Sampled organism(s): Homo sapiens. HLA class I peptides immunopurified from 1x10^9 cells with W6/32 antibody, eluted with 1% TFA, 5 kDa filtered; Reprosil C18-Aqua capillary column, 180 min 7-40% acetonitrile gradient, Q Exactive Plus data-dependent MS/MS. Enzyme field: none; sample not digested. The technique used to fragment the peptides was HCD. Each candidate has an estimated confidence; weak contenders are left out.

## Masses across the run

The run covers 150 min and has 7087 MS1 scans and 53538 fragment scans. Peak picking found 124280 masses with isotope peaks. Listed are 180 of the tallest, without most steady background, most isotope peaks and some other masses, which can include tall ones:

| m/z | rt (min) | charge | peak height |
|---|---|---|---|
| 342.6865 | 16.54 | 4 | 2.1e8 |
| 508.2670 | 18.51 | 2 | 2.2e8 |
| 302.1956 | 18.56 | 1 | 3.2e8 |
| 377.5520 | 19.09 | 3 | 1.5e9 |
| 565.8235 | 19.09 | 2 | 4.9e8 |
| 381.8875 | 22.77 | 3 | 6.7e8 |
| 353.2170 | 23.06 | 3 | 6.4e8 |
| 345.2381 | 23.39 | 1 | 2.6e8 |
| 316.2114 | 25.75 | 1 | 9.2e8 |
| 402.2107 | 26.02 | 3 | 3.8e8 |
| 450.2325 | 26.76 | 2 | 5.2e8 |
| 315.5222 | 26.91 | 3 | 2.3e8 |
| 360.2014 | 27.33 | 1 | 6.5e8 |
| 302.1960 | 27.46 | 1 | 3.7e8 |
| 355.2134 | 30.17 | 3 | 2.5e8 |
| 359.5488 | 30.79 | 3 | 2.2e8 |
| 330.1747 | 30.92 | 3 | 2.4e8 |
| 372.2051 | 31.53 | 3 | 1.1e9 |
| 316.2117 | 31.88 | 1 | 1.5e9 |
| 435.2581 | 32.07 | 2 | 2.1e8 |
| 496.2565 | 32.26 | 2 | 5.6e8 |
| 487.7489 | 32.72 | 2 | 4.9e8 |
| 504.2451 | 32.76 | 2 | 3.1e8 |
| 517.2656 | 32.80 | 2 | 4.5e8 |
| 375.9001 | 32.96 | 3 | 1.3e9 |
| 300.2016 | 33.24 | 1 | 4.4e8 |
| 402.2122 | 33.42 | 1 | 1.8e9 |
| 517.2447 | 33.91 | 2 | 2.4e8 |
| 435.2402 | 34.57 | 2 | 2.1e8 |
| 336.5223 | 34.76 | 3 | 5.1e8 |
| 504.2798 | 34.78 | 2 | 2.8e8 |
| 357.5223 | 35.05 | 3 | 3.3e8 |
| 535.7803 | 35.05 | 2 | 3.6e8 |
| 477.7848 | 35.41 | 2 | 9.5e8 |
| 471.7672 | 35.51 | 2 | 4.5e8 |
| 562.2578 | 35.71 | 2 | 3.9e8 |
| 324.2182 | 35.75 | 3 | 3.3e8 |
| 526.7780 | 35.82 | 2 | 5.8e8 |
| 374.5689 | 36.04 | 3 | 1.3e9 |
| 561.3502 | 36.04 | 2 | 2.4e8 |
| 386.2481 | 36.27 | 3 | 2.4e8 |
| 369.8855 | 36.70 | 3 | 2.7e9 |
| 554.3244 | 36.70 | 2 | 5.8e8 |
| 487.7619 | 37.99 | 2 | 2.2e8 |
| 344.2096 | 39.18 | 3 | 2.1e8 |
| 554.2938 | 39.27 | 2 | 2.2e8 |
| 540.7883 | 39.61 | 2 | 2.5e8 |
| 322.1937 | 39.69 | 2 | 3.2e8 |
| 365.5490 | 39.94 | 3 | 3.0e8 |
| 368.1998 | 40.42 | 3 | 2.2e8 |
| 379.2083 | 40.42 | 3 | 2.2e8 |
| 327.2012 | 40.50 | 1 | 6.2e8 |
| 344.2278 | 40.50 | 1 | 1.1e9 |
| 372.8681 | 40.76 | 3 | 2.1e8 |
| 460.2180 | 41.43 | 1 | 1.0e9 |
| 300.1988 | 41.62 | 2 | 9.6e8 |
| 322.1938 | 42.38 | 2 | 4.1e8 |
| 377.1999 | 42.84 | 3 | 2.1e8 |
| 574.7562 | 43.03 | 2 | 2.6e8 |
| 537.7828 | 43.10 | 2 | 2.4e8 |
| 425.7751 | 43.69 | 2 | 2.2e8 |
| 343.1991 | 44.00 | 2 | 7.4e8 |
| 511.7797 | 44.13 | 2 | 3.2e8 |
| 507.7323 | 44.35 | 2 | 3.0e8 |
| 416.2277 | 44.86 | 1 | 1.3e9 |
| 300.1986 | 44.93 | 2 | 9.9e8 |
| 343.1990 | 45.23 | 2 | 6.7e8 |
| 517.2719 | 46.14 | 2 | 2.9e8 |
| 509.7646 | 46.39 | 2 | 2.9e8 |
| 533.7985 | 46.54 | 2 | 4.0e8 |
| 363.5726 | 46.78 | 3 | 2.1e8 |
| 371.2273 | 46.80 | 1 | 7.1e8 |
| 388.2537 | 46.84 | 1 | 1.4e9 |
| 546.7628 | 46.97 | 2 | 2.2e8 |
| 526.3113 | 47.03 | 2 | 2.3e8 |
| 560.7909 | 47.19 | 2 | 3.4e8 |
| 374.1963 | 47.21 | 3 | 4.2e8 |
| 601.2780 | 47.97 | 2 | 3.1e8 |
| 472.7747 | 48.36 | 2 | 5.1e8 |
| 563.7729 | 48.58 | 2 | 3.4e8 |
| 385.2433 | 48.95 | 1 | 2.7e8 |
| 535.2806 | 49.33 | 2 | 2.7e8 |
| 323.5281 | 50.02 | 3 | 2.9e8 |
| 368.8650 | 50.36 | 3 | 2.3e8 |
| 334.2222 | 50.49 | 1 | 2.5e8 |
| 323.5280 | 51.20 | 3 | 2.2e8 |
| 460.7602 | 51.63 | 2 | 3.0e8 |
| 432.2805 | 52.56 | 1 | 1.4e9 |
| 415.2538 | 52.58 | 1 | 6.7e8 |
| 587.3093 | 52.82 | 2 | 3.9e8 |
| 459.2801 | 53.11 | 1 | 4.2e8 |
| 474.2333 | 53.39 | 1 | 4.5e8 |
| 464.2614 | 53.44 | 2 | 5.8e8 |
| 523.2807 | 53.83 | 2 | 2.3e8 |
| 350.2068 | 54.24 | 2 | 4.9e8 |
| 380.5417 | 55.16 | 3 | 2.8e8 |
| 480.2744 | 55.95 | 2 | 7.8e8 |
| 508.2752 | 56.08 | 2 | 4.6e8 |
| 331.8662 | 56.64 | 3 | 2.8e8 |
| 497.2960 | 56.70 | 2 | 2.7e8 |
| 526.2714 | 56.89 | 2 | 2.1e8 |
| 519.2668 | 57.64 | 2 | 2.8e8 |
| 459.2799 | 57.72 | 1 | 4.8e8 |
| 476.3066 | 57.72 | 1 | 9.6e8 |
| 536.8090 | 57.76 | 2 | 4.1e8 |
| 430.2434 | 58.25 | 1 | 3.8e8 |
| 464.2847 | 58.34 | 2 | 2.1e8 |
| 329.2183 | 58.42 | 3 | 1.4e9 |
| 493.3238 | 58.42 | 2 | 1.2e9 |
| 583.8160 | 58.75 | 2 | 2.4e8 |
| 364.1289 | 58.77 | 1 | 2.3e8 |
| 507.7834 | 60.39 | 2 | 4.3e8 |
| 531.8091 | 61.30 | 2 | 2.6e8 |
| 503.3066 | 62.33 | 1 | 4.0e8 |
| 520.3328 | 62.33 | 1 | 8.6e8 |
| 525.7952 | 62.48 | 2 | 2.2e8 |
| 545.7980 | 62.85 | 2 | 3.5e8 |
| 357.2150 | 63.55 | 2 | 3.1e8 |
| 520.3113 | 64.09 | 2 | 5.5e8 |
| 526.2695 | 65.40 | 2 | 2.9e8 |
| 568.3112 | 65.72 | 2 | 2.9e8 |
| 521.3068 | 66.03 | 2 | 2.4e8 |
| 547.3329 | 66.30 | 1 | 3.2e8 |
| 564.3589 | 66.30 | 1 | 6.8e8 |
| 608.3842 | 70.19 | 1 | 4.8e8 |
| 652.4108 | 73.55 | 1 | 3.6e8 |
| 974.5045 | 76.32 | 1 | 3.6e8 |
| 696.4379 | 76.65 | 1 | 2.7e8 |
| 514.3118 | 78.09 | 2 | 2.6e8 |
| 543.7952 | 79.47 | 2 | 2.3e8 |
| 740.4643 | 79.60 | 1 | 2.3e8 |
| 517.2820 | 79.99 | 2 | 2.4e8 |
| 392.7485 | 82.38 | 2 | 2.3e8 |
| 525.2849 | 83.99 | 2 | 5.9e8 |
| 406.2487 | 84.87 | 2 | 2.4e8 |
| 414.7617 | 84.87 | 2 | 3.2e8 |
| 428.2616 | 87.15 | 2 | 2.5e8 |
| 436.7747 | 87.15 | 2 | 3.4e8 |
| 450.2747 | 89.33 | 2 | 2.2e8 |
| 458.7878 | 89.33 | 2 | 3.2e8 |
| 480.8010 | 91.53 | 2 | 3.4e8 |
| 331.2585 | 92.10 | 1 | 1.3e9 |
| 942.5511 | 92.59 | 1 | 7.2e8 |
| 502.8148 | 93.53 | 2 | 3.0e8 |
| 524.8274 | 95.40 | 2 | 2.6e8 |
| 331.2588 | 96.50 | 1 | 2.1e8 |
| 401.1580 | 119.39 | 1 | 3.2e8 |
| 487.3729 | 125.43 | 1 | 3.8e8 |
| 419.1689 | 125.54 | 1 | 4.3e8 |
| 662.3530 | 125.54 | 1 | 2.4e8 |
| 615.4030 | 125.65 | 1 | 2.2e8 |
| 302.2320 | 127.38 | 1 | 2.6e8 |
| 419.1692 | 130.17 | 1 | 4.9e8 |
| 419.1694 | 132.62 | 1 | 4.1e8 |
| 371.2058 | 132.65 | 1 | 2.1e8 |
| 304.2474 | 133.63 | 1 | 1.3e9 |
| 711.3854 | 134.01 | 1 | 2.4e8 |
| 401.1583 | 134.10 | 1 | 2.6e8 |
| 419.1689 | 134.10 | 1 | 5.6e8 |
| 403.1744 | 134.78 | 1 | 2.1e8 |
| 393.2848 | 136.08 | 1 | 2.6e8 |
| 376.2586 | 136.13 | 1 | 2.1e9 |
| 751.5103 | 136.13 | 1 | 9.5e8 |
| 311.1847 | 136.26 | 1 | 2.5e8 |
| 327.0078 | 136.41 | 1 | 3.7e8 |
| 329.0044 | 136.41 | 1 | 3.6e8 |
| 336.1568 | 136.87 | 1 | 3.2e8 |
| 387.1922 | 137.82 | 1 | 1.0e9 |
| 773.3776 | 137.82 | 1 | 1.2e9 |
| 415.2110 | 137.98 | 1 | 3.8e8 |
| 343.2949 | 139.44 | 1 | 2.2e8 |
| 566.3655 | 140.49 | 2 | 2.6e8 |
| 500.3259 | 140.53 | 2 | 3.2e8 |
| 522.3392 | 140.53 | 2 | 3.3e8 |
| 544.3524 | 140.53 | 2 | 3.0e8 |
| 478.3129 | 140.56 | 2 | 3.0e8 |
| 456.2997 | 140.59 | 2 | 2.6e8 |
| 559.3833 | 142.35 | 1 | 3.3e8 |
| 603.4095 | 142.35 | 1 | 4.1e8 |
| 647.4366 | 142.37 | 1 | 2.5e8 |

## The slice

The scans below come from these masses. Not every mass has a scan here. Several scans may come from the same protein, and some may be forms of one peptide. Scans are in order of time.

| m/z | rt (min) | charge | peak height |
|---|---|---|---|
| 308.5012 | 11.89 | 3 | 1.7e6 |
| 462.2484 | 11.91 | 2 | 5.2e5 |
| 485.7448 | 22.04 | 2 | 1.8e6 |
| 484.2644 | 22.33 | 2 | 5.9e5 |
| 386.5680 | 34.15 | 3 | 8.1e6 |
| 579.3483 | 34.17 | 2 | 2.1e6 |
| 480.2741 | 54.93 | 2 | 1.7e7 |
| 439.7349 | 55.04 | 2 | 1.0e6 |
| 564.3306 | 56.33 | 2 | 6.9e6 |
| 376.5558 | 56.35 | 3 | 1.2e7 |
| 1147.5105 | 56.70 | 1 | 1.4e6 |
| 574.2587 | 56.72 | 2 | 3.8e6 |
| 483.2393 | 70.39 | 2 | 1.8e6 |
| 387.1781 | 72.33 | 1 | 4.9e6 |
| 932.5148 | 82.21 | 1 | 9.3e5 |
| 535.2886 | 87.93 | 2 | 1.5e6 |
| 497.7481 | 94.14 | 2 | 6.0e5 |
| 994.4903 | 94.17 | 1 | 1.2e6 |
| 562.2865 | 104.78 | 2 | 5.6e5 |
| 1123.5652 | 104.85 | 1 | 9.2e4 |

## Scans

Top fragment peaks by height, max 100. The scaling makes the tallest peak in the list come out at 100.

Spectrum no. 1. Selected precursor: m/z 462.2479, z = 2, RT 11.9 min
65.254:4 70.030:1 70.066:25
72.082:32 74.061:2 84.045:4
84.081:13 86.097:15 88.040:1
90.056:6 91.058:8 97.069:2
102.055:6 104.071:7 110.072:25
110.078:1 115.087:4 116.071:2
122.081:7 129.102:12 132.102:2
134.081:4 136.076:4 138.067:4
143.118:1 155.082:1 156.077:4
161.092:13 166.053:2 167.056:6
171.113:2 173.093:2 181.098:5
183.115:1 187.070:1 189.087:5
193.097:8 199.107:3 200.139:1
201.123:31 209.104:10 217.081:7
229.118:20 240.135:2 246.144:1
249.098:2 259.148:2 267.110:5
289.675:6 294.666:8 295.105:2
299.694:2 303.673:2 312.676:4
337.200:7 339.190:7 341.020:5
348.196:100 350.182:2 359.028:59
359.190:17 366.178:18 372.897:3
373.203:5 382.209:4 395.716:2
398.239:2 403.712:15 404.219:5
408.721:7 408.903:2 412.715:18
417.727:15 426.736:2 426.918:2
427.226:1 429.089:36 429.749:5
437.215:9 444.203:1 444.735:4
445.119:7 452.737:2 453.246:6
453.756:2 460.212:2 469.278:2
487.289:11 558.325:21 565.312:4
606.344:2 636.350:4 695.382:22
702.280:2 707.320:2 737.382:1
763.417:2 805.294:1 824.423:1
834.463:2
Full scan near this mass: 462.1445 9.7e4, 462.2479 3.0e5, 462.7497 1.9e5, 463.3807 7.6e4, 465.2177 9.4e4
Interpretation: VEHAKPTAA, fairly confident
Protein: Uncharacterized protein C15orf39 (C15orf39, Q6ZRI6)
Marked peaks:
imm(P) 70.066
imm(V) 72.082
imm(T) 74.061
imm(E-H2O) 84.045
imm(K-NH3) 84.081
y(1) 90.056
imm(E) 102.055
imm(H) 110.072
internal TA-H2O 155.082
y(2) 161.092
internal PT-CO 171.113
internal TA 173.093
internal PT-H2O 181.098
internal PT 199.107
internal AK 200.139
a(2) 201.123
internal HA 209.104
b(2) 229.118
internal EH-H2O 249.098
internal EH 267.110
internal HAK 337.200
y(7)-H2O^2 339.190
y(7)^2 348.196
y(4) 359.190
b(3) 366.178
b(7)-H2O^2 373.203
b(7)^2 382.209
internal AKPT 398.239
y(8)-H2O^2 403.712
b(8)-H2O^2 408.721
y(8)^2 412.715
b(8)^2 417.727
b(4) 437.215
precursor-H2O^2 453.246
y(5)-H2O 469.278
y(5) 487.289
y(6) 558.325
b(5) 565.312
y(7) 695.382
b(7) 763.417
y(8) 824.423

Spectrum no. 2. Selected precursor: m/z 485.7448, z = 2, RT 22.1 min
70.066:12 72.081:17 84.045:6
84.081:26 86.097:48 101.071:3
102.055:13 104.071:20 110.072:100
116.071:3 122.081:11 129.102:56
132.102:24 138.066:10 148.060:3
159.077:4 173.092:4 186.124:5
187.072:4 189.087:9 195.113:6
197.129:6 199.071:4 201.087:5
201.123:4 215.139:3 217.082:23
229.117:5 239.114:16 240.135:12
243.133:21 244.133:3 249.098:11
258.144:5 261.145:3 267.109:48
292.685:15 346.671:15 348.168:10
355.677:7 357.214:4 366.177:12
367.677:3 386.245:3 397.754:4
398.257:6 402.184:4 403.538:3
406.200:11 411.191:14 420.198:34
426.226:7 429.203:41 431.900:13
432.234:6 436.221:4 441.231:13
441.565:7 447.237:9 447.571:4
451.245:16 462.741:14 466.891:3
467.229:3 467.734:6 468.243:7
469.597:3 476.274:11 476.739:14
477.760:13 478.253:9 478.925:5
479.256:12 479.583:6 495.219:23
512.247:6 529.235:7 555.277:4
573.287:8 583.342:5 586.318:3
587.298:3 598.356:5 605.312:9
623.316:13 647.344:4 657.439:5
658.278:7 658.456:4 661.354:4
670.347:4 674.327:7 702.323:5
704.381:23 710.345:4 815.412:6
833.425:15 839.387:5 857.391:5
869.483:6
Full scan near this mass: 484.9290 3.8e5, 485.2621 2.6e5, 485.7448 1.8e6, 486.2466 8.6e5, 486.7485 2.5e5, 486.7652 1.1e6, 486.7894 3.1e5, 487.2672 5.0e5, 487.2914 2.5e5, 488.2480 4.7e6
Interpretation: HEVEKSEI, confident
Protein: LIM domain and actin-binding protein 1 (LIMA1, Q9UHB6)
Marked peaks:
imm(V) 72.081
imm(E-H2O) 84.045
imm(K-NH3) 84.081
imm(L/I) 86.097
imm(E) 102.055
imm(H) 110.072
y(1) 132.102
internal SE-CO 189.087
internal SE-H2O 199.071
internal EV-CO 201.123
internal SE 217.082
internal EV 229.117
a(2) 239.114
internal EK-H2O 240.135
y(2)-H2O 243.133
b(2)-H2O 249.098
internal EK 258.144
y(2) 261.145
b(2) 267.109
b(6)-H2O^2 346.671
b(3)-H2O 348.168
b(6)^2 355.677
internal VEK 357.214
b(3) 366.177
b(7)-H2O^2 411.191
b(7)^2 420.198
y(4) 476.274
precursor-H2O^2 476.739
b(4) 495.219
y(5)-H2O 587.298
y(5) 605.312
b(5) 623.316
y(6) 704.381
b(6) 710.345
y(7)-H2O 815.412
y(7) 833.425
b(7) 839.387

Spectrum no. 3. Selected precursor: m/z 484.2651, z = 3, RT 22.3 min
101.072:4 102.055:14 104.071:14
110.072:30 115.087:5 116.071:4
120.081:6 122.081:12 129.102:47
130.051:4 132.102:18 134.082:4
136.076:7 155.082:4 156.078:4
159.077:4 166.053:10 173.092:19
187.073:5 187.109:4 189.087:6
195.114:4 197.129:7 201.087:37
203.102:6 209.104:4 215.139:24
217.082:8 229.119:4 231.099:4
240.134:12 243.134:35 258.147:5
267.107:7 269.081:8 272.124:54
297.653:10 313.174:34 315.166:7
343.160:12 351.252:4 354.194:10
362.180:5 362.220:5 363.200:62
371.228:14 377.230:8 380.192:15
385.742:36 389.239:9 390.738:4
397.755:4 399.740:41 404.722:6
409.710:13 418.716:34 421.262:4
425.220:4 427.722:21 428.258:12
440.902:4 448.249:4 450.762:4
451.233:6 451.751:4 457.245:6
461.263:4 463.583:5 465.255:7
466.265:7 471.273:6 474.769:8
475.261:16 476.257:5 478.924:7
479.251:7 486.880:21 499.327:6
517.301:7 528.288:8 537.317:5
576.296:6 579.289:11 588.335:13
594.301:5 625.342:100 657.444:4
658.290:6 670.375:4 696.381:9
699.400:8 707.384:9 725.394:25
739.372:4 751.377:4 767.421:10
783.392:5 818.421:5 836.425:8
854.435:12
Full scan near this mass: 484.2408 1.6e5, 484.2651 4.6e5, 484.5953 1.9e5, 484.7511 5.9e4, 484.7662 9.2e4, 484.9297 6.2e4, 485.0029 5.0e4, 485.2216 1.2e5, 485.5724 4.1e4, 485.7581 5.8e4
Interpretation: none found

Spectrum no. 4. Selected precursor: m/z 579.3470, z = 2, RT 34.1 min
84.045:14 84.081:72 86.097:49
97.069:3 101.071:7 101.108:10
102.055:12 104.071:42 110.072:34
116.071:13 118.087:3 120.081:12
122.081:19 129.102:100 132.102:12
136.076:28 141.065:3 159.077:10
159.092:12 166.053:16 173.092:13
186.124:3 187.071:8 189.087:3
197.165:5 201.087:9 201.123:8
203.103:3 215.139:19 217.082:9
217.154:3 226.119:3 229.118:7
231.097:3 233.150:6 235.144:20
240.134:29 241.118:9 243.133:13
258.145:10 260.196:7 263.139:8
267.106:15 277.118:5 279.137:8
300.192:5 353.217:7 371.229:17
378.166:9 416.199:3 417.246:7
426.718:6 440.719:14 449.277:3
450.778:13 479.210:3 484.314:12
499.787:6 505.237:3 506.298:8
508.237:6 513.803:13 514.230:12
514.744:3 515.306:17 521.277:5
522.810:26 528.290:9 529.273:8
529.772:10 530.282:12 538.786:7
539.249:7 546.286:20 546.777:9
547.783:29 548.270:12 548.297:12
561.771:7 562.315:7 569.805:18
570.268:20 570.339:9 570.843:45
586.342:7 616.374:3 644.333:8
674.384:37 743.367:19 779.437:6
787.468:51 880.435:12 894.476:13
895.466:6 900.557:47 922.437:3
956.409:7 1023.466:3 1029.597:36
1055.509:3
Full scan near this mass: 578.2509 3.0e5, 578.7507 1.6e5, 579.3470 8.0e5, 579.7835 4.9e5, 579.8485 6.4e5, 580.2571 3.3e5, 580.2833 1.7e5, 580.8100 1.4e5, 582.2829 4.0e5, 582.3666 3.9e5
Interpretation: KEILKEREL, confident
Protein: Tyrosine--tRNA ligase, cytoplasmic (YARS1, P54577)
Marked peaks:
imm(E-H2O) 84.045
imm(K-NH3) 84.081
imm(L/I) 86.097
a(1) 101.108
imm(E) 102.055
y(1) 132.102
b(2)-H2O 240.134
b(2)-NH3 241.118
y(2)-H2O 243.133
b(2) 258.145
b(3)-H2O 353.217
b(3) 371.229
y(3) 417.246
b(7)^2 449.277
y(7)^2 450.778
b(4) 484.314
y(8)-H2O^2 506.298
b(8)^2 513.803
y(8)^2 515.306
y(4) 546.286
precursor-H2O^2 570.339
y(5) 674.384
y(6) 787.468
y(7) 900.557
y(8) 1029.597

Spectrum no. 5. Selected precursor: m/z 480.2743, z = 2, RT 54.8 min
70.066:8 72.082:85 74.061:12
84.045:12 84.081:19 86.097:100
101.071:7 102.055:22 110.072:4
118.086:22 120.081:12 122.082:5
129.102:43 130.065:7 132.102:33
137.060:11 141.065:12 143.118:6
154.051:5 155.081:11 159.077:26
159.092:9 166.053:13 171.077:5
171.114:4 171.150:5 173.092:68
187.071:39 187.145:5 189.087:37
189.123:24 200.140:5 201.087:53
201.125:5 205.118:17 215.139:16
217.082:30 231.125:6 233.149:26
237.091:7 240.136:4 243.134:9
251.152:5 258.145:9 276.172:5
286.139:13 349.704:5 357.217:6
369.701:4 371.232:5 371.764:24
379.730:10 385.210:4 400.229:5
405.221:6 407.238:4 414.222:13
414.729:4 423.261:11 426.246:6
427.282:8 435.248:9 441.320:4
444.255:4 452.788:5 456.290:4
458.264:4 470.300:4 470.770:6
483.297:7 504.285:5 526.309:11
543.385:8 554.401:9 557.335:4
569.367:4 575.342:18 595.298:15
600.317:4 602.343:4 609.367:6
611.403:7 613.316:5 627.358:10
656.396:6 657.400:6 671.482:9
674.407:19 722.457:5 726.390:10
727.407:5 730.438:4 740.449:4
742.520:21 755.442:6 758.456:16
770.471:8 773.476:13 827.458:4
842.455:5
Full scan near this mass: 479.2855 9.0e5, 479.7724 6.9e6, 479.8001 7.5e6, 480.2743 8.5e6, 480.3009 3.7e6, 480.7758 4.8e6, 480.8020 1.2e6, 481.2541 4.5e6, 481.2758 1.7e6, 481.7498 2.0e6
Interpretation: GEVVKELSV, confident
Protein: LIM domain and actin-binding protein 1 (LIMA1, Q9UHB6)
Marked peaks:
imm(V) 72.082
imm(E-H2O) 84.045
imm(K-NH3) 84.081
imm(L/I) 86.097
imm(E) 102.055
y(1) 118.086
a(2) 159.077
b(2) 187.071
y(2) 205.118
a(3) 258.145
b(3) 286.139
b(7)-NH3^2 369.701
internal KEL 371.232
b(4) 385.210
internal KELS 458.264
internal VKEL 470.300
y(5)-H2O 557.335
y(5) 575.342
y(6)-H2O 656.396
y(6) 674.407
y(7) 773.476
b(8) 842.455
Likely interfering peptide: SEAKKLLGL/2 at m/z 479.80, with y(1) 132.102, y(2) 189.123, b(2) 217.082, y(5) 543.385, y(6) 671.482, y(7) 742.520, b(7) 770.471

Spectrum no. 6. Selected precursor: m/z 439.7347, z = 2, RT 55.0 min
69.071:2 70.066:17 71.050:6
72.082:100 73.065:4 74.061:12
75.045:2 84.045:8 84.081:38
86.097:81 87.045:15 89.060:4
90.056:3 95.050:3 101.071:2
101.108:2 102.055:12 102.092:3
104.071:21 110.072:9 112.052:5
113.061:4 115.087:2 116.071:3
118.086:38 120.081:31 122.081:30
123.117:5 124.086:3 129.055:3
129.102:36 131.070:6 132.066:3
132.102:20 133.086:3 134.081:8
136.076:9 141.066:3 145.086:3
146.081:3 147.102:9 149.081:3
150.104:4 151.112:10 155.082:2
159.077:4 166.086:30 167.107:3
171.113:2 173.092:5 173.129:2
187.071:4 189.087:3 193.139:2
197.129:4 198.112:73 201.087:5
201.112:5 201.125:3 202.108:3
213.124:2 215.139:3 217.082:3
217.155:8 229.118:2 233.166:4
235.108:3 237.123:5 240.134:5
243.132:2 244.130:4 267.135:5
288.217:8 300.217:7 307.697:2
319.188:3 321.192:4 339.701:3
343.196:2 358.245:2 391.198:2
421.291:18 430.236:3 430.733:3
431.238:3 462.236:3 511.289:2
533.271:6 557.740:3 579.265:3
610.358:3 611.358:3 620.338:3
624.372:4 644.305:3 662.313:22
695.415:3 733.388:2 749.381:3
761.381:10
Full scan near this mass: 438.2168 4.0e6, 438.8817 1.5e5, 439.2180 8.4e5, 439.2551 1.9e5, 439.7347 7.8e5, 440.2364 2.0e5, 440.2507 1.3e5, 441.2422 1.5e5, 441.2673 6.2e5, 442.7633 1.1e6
Interpretation: KDFAAEVV, confident
Protein: Tyrosine--tRNA ligase, cytoplasmic (YARS1, P54577)
Marked peaks:
imm(V) 72.082
imm(E-H2O) 84.045
imm(K-NH3) 84.081
a(1) 101.108
imm(E) 102.055
y(1) 118.086
imm(F) 120.081
y(2) 217.155
b(2) 244.130
b(3) 391.198
precursor-H2O^2 430.733
precursor-H2O^2+i 431.238
b(4) 462.236
b(5) 533.271
b(6)-H2O 644.305
b(6) 662.313
a(7) 733.388
b(7) 761.381

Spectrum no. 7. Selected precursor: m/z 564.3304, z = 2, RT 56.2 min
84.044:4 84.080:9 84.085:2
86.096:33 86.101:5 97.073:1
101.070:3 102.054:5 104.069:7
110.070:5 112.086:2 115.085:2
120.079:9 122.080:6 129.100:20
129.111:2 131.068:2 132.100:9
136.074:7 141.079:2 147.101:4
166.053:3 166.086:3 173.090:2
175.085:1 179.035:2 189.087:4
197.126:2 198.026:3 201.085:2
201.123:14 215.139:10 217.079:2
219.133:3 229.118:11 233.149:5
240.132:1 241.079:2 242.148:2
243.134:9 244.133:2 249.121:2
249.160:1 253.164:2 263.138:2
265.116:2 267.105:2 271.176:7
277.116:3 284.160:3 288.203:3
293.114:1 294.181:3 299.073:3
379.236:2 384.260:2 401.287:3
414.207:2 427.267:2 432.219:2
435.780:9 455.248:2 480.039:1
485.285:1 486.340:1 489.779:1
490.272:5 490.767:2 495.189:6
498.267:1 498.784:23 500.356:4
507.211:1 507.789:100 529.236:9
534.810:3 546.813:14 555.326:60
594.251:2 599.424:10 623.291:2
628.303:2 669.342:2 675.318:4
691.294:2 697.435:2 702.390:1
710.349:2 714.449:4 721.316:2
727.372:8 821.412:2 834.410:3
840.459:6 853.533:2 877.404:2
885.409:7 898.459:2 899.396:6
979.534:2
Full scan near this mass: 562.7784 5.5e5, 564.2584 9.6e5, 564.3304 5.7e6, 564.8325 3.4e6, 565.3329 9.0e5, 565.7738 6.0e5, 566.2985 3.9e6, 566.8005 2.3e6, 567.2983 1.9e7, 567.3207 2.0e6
Interpretation: QERDVVIRL, confident
Protein: SWI/SNF-related matrix-associated actin-dependent regulator of chromatin subfamily A containing DEAD/H box 1 (SMARCAD1, Q9H4L7)
Marked peaks:
imm(E-H2O) 84.044
imm(L/I) 86.096
a(1) 101.070
imm(E) 102.054
imm(R-NH3) 112.086
y(1) 132.100
b(2)-NH3 241.079
y(2)-NH3 271.176
y(2) 288.203
y(3)-NH3 384.260
y(3) 401.287
b(3) 414.207
y(7)-NH3^2 427.267
y(7)^2 435.780
b(8)-H2O^2 489.779
b(8)-NH3^2 490.272
b(8)^2 498.784
y(4) 500.356
b(4) 529.236
precursor-H2O^2 555.326
y(5) 599.424
b(5) 628.303
b(6)-NH3 710.349
y(6) 714.449
b(6) 727.372
b(7) 840.459
y(7)-NH3 853.533
b(8)-NH3 979.534

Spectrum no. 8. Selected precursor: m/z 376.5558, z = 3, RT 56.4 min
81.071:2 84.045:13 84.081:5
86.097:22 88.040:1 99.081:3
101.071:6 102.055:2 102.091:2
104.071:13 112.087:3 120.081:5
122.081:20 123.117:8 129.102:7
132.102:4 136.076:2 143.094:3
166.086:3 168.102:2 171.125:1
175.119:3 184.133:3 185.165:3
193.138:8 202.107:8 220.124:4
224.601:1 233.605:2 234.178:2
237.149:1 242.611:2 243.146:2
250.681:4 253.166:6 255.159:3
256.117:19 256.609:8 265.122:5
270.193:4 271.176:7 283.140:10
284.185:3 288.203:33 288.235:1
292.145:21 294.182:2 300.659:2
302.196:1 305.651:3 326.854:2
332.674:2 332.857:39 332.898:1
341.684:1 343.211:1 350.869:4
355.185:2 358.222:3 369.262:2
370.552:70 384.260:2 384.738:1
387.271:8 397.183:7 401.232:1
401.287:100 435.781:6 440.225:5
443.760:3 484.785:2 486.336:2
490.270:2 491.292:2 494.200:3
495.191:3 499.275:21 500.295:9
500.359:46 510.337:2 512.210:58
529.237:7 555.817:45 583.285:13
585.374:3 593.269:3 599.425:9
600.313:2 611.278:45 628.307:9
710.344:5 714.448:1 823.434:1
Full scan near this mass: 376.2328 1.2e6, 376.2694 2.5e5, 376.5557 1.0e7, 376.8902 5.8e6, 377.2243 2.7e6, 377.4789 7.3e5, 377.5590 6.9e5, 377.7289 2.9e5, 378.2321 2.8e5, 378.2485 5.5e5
The same neutral mass as scan 7, in a different charge state and at about the same time. Shared peaks include scan 7's b(5), y(1), y(2), y(3), y(4), y(5), y(6) and y(7)^2.
Interpretation: QERDVVIRL, confident
Protein: SWI/SNF-related matrix-associated actin-dependent regulator of chromatin subfamily A containing DEAD/H box 1 (SMARCAD1, Q9H4L7)
Marked peaks:
imm(E-H2O) 84.045
imm(L/I) 86.097
imm(D) 88.040
a(1) 101.071
imm(E) 102.055
imm(R-NH3) 112.087
y(1) 132.102
y(4)^2 250.681
b(4)-H2O^2 256.117
b(4)-NH3^2 256.609
b(4)^2 265.122
y(2)-H2O 270.193
y(2)-NH3 271.176
y(2) 288.203
b(5)-H2O^2 305.651
b(6)-H2O^2 355.185
internal VIR 369.262
precursor-H2O^3 370.552
y(3)-NH3 384.260
b(3)-NH3 397.183
y(3) 401.287
y(7)^2 435.781
b(8)-NH3^2 490.270
y(8)-H2O^2 491.292
y(8)^2 500.295
y(4) 500.359
b(4)-NH3 512.210
b(4) 529.237
y(5) 599.425
a(5) 600.313
b(5)-NH3 611.278
b(5) 628.307
b(6)-NH3 710.344
y(6) 714.448
b(7)-NH3 823.434

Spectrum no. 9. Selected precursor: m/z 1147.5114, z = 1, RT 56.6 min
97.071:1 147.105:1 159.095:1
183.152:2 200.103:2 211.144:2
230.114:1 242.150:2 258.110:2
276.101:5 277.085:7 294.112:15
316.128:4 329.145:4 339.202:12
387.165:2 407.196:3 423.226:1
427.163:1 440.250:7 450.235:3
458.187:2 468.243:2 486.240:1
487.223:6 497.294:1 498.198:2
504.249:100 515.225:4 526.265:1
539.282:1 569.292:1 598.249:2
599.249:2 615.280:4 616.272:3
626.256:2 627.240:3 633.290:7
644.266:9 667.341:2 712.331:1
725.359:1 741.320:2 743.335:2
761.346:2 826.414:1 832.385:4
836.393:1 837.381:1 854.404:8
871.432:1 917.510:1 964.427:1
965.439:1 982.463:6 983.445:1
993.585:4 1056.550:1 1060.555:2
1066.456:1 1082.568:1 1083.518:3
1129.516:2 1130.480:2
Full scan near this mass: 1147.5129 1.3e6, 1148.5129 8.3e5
Interpretation: WEAQEPIQM[Oxidation], confident
Protein: HLA class II histocompatibility antigen, DP alpha 1 chain (HLA-DPA1, P20036)
Marked peaks:
internal AQ 200.103
internal PI 211.144
y(2)-CH4SO 230.114
internal IQ 242.150
internal QE 258.110
y(2)-H2O 276.101
y(2) 294.112
b(2) 316.128
internal EAQ 329.145
internal PIQ 339.202
b(3) 387.165
y(3) 407.196
y(4)-CH4SO 440.250
internal EAQE 458.187
internal QEPI 468.243
y(4)-H2O 486.240
y(4)-NH3 487.223
b(4)-NH3 498.198
y(4) 504.249
b(4) 515.225
y(5)-CH4SO 569.292
y(5)-H2O 615.280
a(5) 616.272
b(5)-H2O 626.256
b(5)-NH3 627.240
y(5) 633.290
b(5) 644.266
b(6) 741.320
y(6)-H2O 743.335
y(6) 761.346
a(7) 826.414
y(7) 832.385
b(7)-H2O 836.393
b(7)-NH3 837.381
b(7) 854.404
b(8)-NH3 965.439
b(8) 982.463
precursor-NH3 1130.480

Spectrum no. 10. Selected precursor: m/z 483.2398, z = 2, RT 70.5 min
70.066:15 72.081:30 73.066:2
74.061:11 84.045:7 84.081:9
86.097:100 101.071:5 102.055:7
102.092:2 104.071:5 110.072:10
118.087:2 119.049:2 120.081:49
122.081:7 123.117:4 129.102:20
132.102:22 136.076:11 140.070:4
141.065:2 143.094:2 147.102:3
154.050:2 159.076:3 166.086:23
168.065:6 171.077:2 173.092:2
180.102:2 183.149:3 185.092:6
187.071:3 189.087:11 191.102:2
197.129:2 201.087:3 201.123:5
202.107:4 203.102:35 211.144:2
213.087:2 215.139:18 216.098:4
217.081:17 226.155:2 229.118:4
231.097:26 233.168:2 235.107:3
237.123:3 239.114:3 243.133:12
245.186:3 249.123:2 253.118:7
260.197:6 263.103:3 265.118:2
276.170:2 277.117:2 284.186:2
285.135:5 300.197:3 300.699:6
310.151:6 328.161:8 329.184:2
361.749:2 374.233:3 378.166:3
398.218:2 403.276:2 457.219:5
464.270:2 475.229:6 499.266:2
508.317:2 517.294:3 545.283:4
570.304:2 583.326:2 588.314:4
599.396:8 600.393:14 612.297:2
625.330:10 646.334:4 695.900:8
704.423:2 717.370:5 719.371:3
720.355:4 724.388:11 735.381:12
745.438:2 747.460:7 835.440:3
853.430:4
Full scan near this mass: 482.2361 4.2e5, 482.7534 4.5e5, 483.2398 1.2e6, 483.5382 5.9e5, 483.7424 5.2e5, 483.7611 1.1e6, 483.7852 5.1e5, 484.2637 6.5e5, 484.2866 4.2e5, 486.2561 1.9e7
Interpretation: TEFLFHTA, confident
Protein: Translocating chain-associated membrane protein 2 (TRAM2, Q15035)
Marked peaks:
a(1) 74.061
imm(E-H2O) 84.045
imm(L/I) 86.097
imm(E) 102.055
imm(H) 110.072
imm(F) 120.081
y(2)-H2O 173.092
y(2) 191.102
a(2) 203.102
b(2)-H2O 213.087
b(2) 231.097
y(3)-H2O 310.151
y(3) 328.161
b(3) 378.166
internal LFH 398.218
y(4)-H2O 457.219
y(4) 475.229
internal LFHT 499.266
internal FLFH 545.283
y(5)-H2O 570.304
y(5) 588.314
y(6)-H2O 717.370
y(6) 735.381

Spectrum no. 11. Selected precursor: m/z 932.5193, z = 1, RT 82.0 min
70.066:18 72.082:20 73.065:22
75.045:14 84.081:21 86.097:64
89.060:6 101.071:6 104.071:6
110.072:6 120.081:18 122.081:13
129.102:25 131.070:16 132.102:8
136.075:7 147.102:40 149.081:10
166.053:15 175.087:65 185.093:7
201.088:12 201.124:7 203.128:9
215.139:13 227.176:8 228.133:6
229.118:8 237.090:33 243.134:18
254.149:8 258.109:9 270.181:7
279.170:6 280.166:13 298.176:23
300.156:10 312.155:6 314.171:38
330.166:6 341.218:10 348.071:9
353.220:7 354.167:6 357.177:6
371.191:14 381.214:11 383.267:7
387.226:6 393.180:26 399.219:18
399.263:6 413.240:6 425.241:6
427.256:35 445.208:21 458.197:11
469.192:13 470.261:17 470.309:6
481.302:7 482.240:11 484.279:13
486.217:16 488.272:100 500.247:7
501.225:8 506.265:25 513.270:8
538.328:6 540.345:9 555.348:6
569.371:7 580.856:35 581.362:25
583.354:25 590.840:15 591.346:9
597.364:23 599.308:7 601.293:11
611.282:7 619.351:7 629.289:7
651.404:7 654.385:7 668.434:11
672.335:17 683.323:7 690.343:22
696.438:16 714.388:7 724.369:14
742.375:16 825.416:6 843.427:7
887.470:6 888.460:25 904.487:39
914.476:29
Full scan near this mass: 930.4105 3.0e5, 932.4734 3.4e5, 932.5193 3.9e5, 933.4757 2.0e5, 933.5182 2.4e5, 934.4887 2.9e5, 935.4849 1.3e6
Interpretation: AELLLGVAM[Oxidation], fairly confident
Protein: Small G protein signaling modulator 3 (SGSM3, Q96HU1)
Marked peaks:
imm(V) 72.082
imm(L/I) 86.097
y(1) 166.053
b(2) 201.088
internal GVA 228.133
y(2) 237.090
internal LGV 270.181
b(3) 314.171
internal LGVA 341.218
internal LLGV 383.267
y(4) 393.180
a(4) 399.263
b(4) 427.256
y(5) 506.265
b(5) 540.345
y(6)-CH4SO 555.348
a(6) 569.371
b(6) 597.364
y(6) 619.351
a(7) 668.434
b(7) 696.438

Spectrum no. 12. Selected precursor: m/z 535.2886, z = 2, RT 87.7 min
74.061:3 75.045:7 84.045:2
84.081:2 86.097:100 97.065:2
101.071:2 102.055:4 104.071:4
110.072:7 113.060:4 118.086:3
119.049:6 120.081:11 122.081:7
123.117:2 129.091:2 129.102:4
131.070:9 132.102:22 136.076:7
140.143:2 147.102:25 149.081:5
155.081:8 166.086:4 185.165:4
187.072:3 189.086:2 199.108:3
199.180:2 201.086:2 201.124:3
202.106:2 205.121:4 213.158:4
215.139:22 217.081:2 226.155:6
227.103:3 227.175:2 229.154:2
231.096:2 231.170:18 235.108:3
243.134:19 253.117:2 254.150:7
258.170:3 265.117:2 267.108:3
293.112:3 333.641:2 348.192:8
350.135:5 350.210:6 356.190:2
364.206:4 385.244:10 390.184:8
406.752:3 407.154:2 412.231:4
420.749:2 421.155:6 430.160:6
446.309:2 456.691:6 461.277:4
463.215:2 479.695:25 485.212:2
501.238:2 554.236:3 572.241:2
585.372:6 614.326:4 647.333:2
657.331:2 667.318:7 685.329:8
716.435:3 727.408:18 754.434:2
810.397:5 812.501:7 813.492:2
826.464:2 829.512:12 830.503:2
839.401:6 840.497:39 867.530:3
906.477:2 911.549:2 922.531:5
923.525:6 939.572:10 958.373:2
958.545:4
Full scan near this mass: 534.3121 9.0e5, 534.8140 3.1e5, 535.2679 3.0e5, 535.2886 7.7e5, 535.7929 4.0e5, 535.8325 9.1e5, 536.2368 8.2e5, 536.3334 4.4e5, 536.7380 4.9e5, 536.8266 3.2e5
Interpretation: HEAFSIPGVL, fairly confident
Protein: F-box only protein 38 (FBXO38, Q6PIJ6)
Marked peaks:
imm(E-H2O) 84.045
imm(L/I) 86.097
imm(E) 102.055
imm(H) 110.072
imm(F) 120.081
y(1) 132.102
y(2)-H2O 213.158
y(2) 231.170
internal PGV 254.150
b(2) 267.108
internal FSI 348.192
y(4) 385.244
b(4) 485.212
b(5)-H2O 554.236
b(5) 572.241
a(6) 657.331
b(6)-H2O 667.318
b(6) 685.329
b(8) 839.401

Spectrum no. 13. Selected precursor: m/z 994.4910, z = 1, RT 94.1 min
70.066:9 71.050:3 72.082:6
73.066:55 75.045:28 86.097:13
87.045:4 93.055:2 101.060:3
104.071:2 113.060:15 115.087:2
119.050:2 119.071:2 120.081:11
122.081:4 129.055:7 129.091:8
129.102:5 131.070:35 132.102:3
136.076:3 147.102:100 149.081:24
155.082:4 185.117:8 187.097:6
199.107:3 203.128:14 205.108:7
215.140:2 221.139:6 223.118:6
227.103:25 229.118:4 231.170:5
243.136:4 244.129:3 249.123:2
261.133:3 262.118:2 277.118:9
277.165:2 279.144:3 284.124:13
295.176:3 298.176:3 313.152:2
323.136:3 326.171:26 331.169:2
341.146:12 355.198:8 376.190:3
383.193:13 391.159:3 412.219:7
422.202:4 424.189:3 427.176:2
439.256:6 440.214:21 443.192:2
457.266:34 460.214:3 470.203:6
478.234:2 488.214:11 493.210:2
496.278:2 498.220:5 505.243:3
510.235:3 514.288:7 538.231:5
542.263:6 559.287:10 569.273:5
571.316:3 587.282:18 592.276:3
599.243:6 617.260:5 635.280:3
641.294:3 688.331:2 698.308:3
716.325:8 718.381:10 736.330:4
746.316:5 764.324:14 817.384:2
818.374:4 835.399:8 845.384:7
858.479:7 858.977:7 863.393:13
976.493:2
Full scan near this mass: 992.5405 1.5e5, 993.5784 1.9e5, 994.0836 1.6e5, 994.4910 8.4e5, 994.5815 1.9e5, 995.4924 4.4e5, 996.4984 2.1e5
Interpretation: FEFGGPEVL, confident
Protein: Quinone oxidoreductase (CRYZ, Q08257)
Marked peaks:
imm(P) 70.066
imm(V) 72.082
imm(L/I) 86.097
imm(F) 120.081
y(1) 132.102
y(2) 231.170
a(2) 249.123
internal FGG 262.118
b(2) 277.118
internal GPE 284.124
internal PEV 326.171
internal GGPE 341.146
internal GPEV 383.193
internal EFGG 391.159
b(3) 424.189
y(4)-H2O 439.256
y(4) 457.266
y(5)-H2O 496.278
a(5) 510.235
y(5) 514.288
b(5) 538.231
y(6) 571.316
b(6) 635.280
y(7) 718.381
a(7) 736.330
b(7)-H2O 746.316
b(7) 764.324
a(8) 835.399
b(8)-H2O 845.384
b(8) 863.393

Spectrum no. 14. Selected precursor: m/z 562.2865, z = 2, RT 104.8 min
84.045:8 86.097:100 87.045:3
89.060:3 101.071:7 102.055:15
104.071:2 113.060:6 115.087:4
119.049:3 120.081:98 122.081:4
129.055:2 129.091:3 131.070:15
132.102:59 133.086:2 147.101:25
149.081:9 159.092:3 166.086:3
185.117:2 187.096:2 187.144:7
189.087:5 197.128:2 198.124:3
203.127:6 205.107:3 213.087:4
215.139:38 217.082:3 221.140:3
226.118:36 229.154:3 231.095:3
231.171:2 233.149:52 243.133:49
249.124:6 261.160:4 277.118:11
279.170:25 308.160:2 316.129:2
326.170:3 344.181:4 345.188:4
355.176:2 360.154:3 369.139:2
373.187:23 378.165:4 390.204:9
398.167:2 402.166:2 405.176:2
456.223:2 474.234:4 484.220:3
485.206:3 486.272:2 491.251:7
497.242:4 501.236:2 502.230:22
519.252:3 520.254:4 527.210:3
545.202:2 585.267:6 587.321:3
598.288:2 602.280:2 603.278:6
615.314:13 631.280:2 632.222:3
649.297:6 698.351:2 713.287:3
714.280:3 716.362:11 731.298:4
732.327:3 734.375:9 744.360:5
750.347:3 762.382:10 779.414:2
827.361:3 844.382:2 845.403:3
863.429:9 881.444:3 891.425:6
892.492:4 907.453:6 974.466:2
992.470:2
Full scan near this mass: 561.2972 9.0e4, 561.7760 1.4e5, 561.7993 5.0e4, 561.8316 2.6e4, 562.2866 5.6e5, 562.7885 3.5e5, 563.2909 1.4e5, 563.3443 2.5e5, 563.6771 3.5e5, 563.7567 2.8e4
Interpretation: LEFPQFETL, confident
Protein: F-box only protein 38 (FBXO38, Q6PIJ6)
Marked peaks:
imm(E-H2O) 84.045
imm(L/I) 86.097
imm(Q) 101.071
imm(E) 102.055
imm(F) 120.081
y(1) 132.102
internal PQ-CO 198.124
a(2) 215.139
internal PQ 226.118
y(2) 233.149
b(2) 243.133
internal EF-CO 249.124
internal EF 277.118
y(3)-H2O 344.181
internal FET-H2O 360.154
internal FPQ 373.187
internal FET 378.165
b(3) 390.204
internal QFE 405.176
y(4)-H2O 491.251
internal EFPQ 502.230
internal FPQF 520.254
a(5) 587.321
b(5)-NH3 598.288
internal PQFET 603.278
b(5) 615.314
y(6)-H2O 716.362
y(6) 734.375
b(6) 762.382
y(7)-H2O 863.429
y(7) 881.444
b(7) 891.425
b(8)-H2O 974.466
b(8) 992.470

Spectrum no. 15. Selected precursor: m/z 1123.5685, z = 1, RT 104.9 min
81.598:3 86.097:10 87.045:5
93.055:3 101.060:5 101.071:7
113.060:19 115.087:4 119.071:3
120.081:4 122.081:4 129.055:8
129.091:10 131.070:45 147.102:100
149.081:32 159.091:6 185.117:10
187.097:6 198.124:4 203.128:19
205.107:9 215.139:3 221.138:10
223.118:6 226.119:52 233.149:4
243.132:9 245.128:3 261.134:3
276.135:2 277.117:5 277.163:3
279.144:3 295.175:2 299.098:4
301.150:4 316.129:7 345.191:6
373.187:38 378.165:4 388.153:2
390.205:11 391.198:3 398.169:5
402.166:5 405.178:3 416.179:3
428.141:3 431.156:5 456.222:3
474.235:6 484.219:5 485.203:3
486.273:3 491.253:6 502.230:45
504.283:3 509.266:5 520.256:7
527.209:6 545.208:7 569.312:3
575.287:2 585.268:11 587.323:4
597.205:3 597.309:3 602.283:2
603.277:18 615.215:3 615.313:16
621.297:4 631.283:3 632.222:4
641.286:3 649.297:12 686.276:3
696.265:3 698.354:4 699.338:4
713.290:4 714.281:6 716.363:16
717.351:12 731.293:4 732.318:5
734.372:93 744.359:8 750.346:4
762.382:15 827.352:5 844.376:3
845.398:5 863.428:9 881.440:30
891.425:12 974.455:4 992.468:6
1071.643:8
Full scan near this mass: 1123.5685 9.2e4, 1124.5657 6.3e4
The same neutral mass as scan 14, in a different charge state and at about the same time. Shared peaks include scan 14's b(3), b(5), b(6), b(7), b(8), y(2), y(6) and y(7).
Interpretation: LEFPQFETL, confident
Protein: F-box only protein 38 (FBXO38, Q6PIJ6)
Marked peaks:
imm(L/I) 86.097
imm(Q) 101.071
imm(F) 120.081
a(2) 215.139
y(2) 233.149
b(2) 243.132
internal FPQ 373.187
internal FET 378.165
b(3) 390.205
internal QFE 405.178
y(4)-H2O 491.253
internal EFPQ 502.230
y(4) 509.266
internal FPQF 520.256
a(5) 587.323
b(5)-H2O 597.309
internal PQFET 603.277
b(5) 615.313
y(6)-H2O 716.363
y(6)-NH3 717.351
y(6) 734.372
b(6) 762.382
y(7)-H2O 863.428
y(7) 881.440
b(7) 891.425
b(8)-H2O 974.455
b(8) 992.468

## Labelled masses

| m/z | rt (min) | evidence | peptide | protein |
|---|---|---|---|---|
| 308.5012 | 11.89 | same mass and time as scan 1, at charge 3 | VEHAKPTAA | C15orf39 |
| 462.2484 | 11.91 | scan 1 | VEHAKPTAA | C15orf39 |
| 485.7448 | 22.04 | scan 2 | HEVEKSEI | LIMA1 |
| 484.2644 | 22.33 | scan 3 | unassigned | - |
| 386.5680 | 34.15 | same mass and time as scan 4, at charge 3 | KEILKEREL | YARS1 |
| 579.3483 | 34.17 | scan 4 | KEILKEREL | YARS1 |
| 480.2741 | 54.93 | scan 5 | GEVVKELSV | LIMA1 |
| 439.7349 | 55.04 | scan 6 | KDFAAEVV | YARS1 |
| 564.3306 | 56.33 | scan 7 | QERDVVIRL | SMARCAD1 |
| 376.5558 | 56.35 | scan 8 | QERDVVIRL | SMARCAD1 |
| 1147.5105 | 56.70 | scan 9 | WEAQEPIQM[Oxidation] | HLA-DPA1 |
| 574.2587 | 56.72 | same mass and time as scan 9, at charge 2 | WEAQEPIQM[Oxidation] | HLA-DPA1 |
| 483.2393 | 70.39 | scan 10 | TEFLFHTA | TRAM2 |
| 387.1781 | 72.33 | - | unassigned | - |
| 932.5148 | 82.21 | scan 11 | AELLLGVAM[Oxidation] | SGSM3 |
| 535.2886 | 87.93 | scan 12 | HEAFSIPGVL | FBXO38 |
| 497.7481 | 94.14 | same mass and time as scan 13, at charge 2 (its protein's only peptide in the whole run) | FEFGGPEVL | CRYZ (rests on one peptide) |
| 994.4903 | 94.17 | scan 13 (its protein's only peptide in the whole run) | FEFGGPEVL | CRYZ (rests on one peptide) |
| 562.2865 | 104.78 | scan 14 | LEFPQFETL | FBXO38 |
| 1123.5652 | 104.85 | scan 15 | LEFPQFETL | FBXO38 |

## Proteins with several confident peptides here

- Scans 2 and 5: 2 peptides of LIM domain and actin-binding protein 1 (LIMA1, Q9UHB6). These scans cover residues 170-177 and 734-742 of its 759 residues.
- Scans 4 and 6: 2 peptides of Tyrosine--tRNA ligase, cytoplasmic (YARS1, P54577). These scans cover residues 28-36 and 297-304 of its 528 residues.
- Scans 12, 14 and 15: 2 peptides of F-box only protein 38 (FBXO38, Q6PIJ6). These scans cover residues 123-132 and 345-353 of its 1188 residues.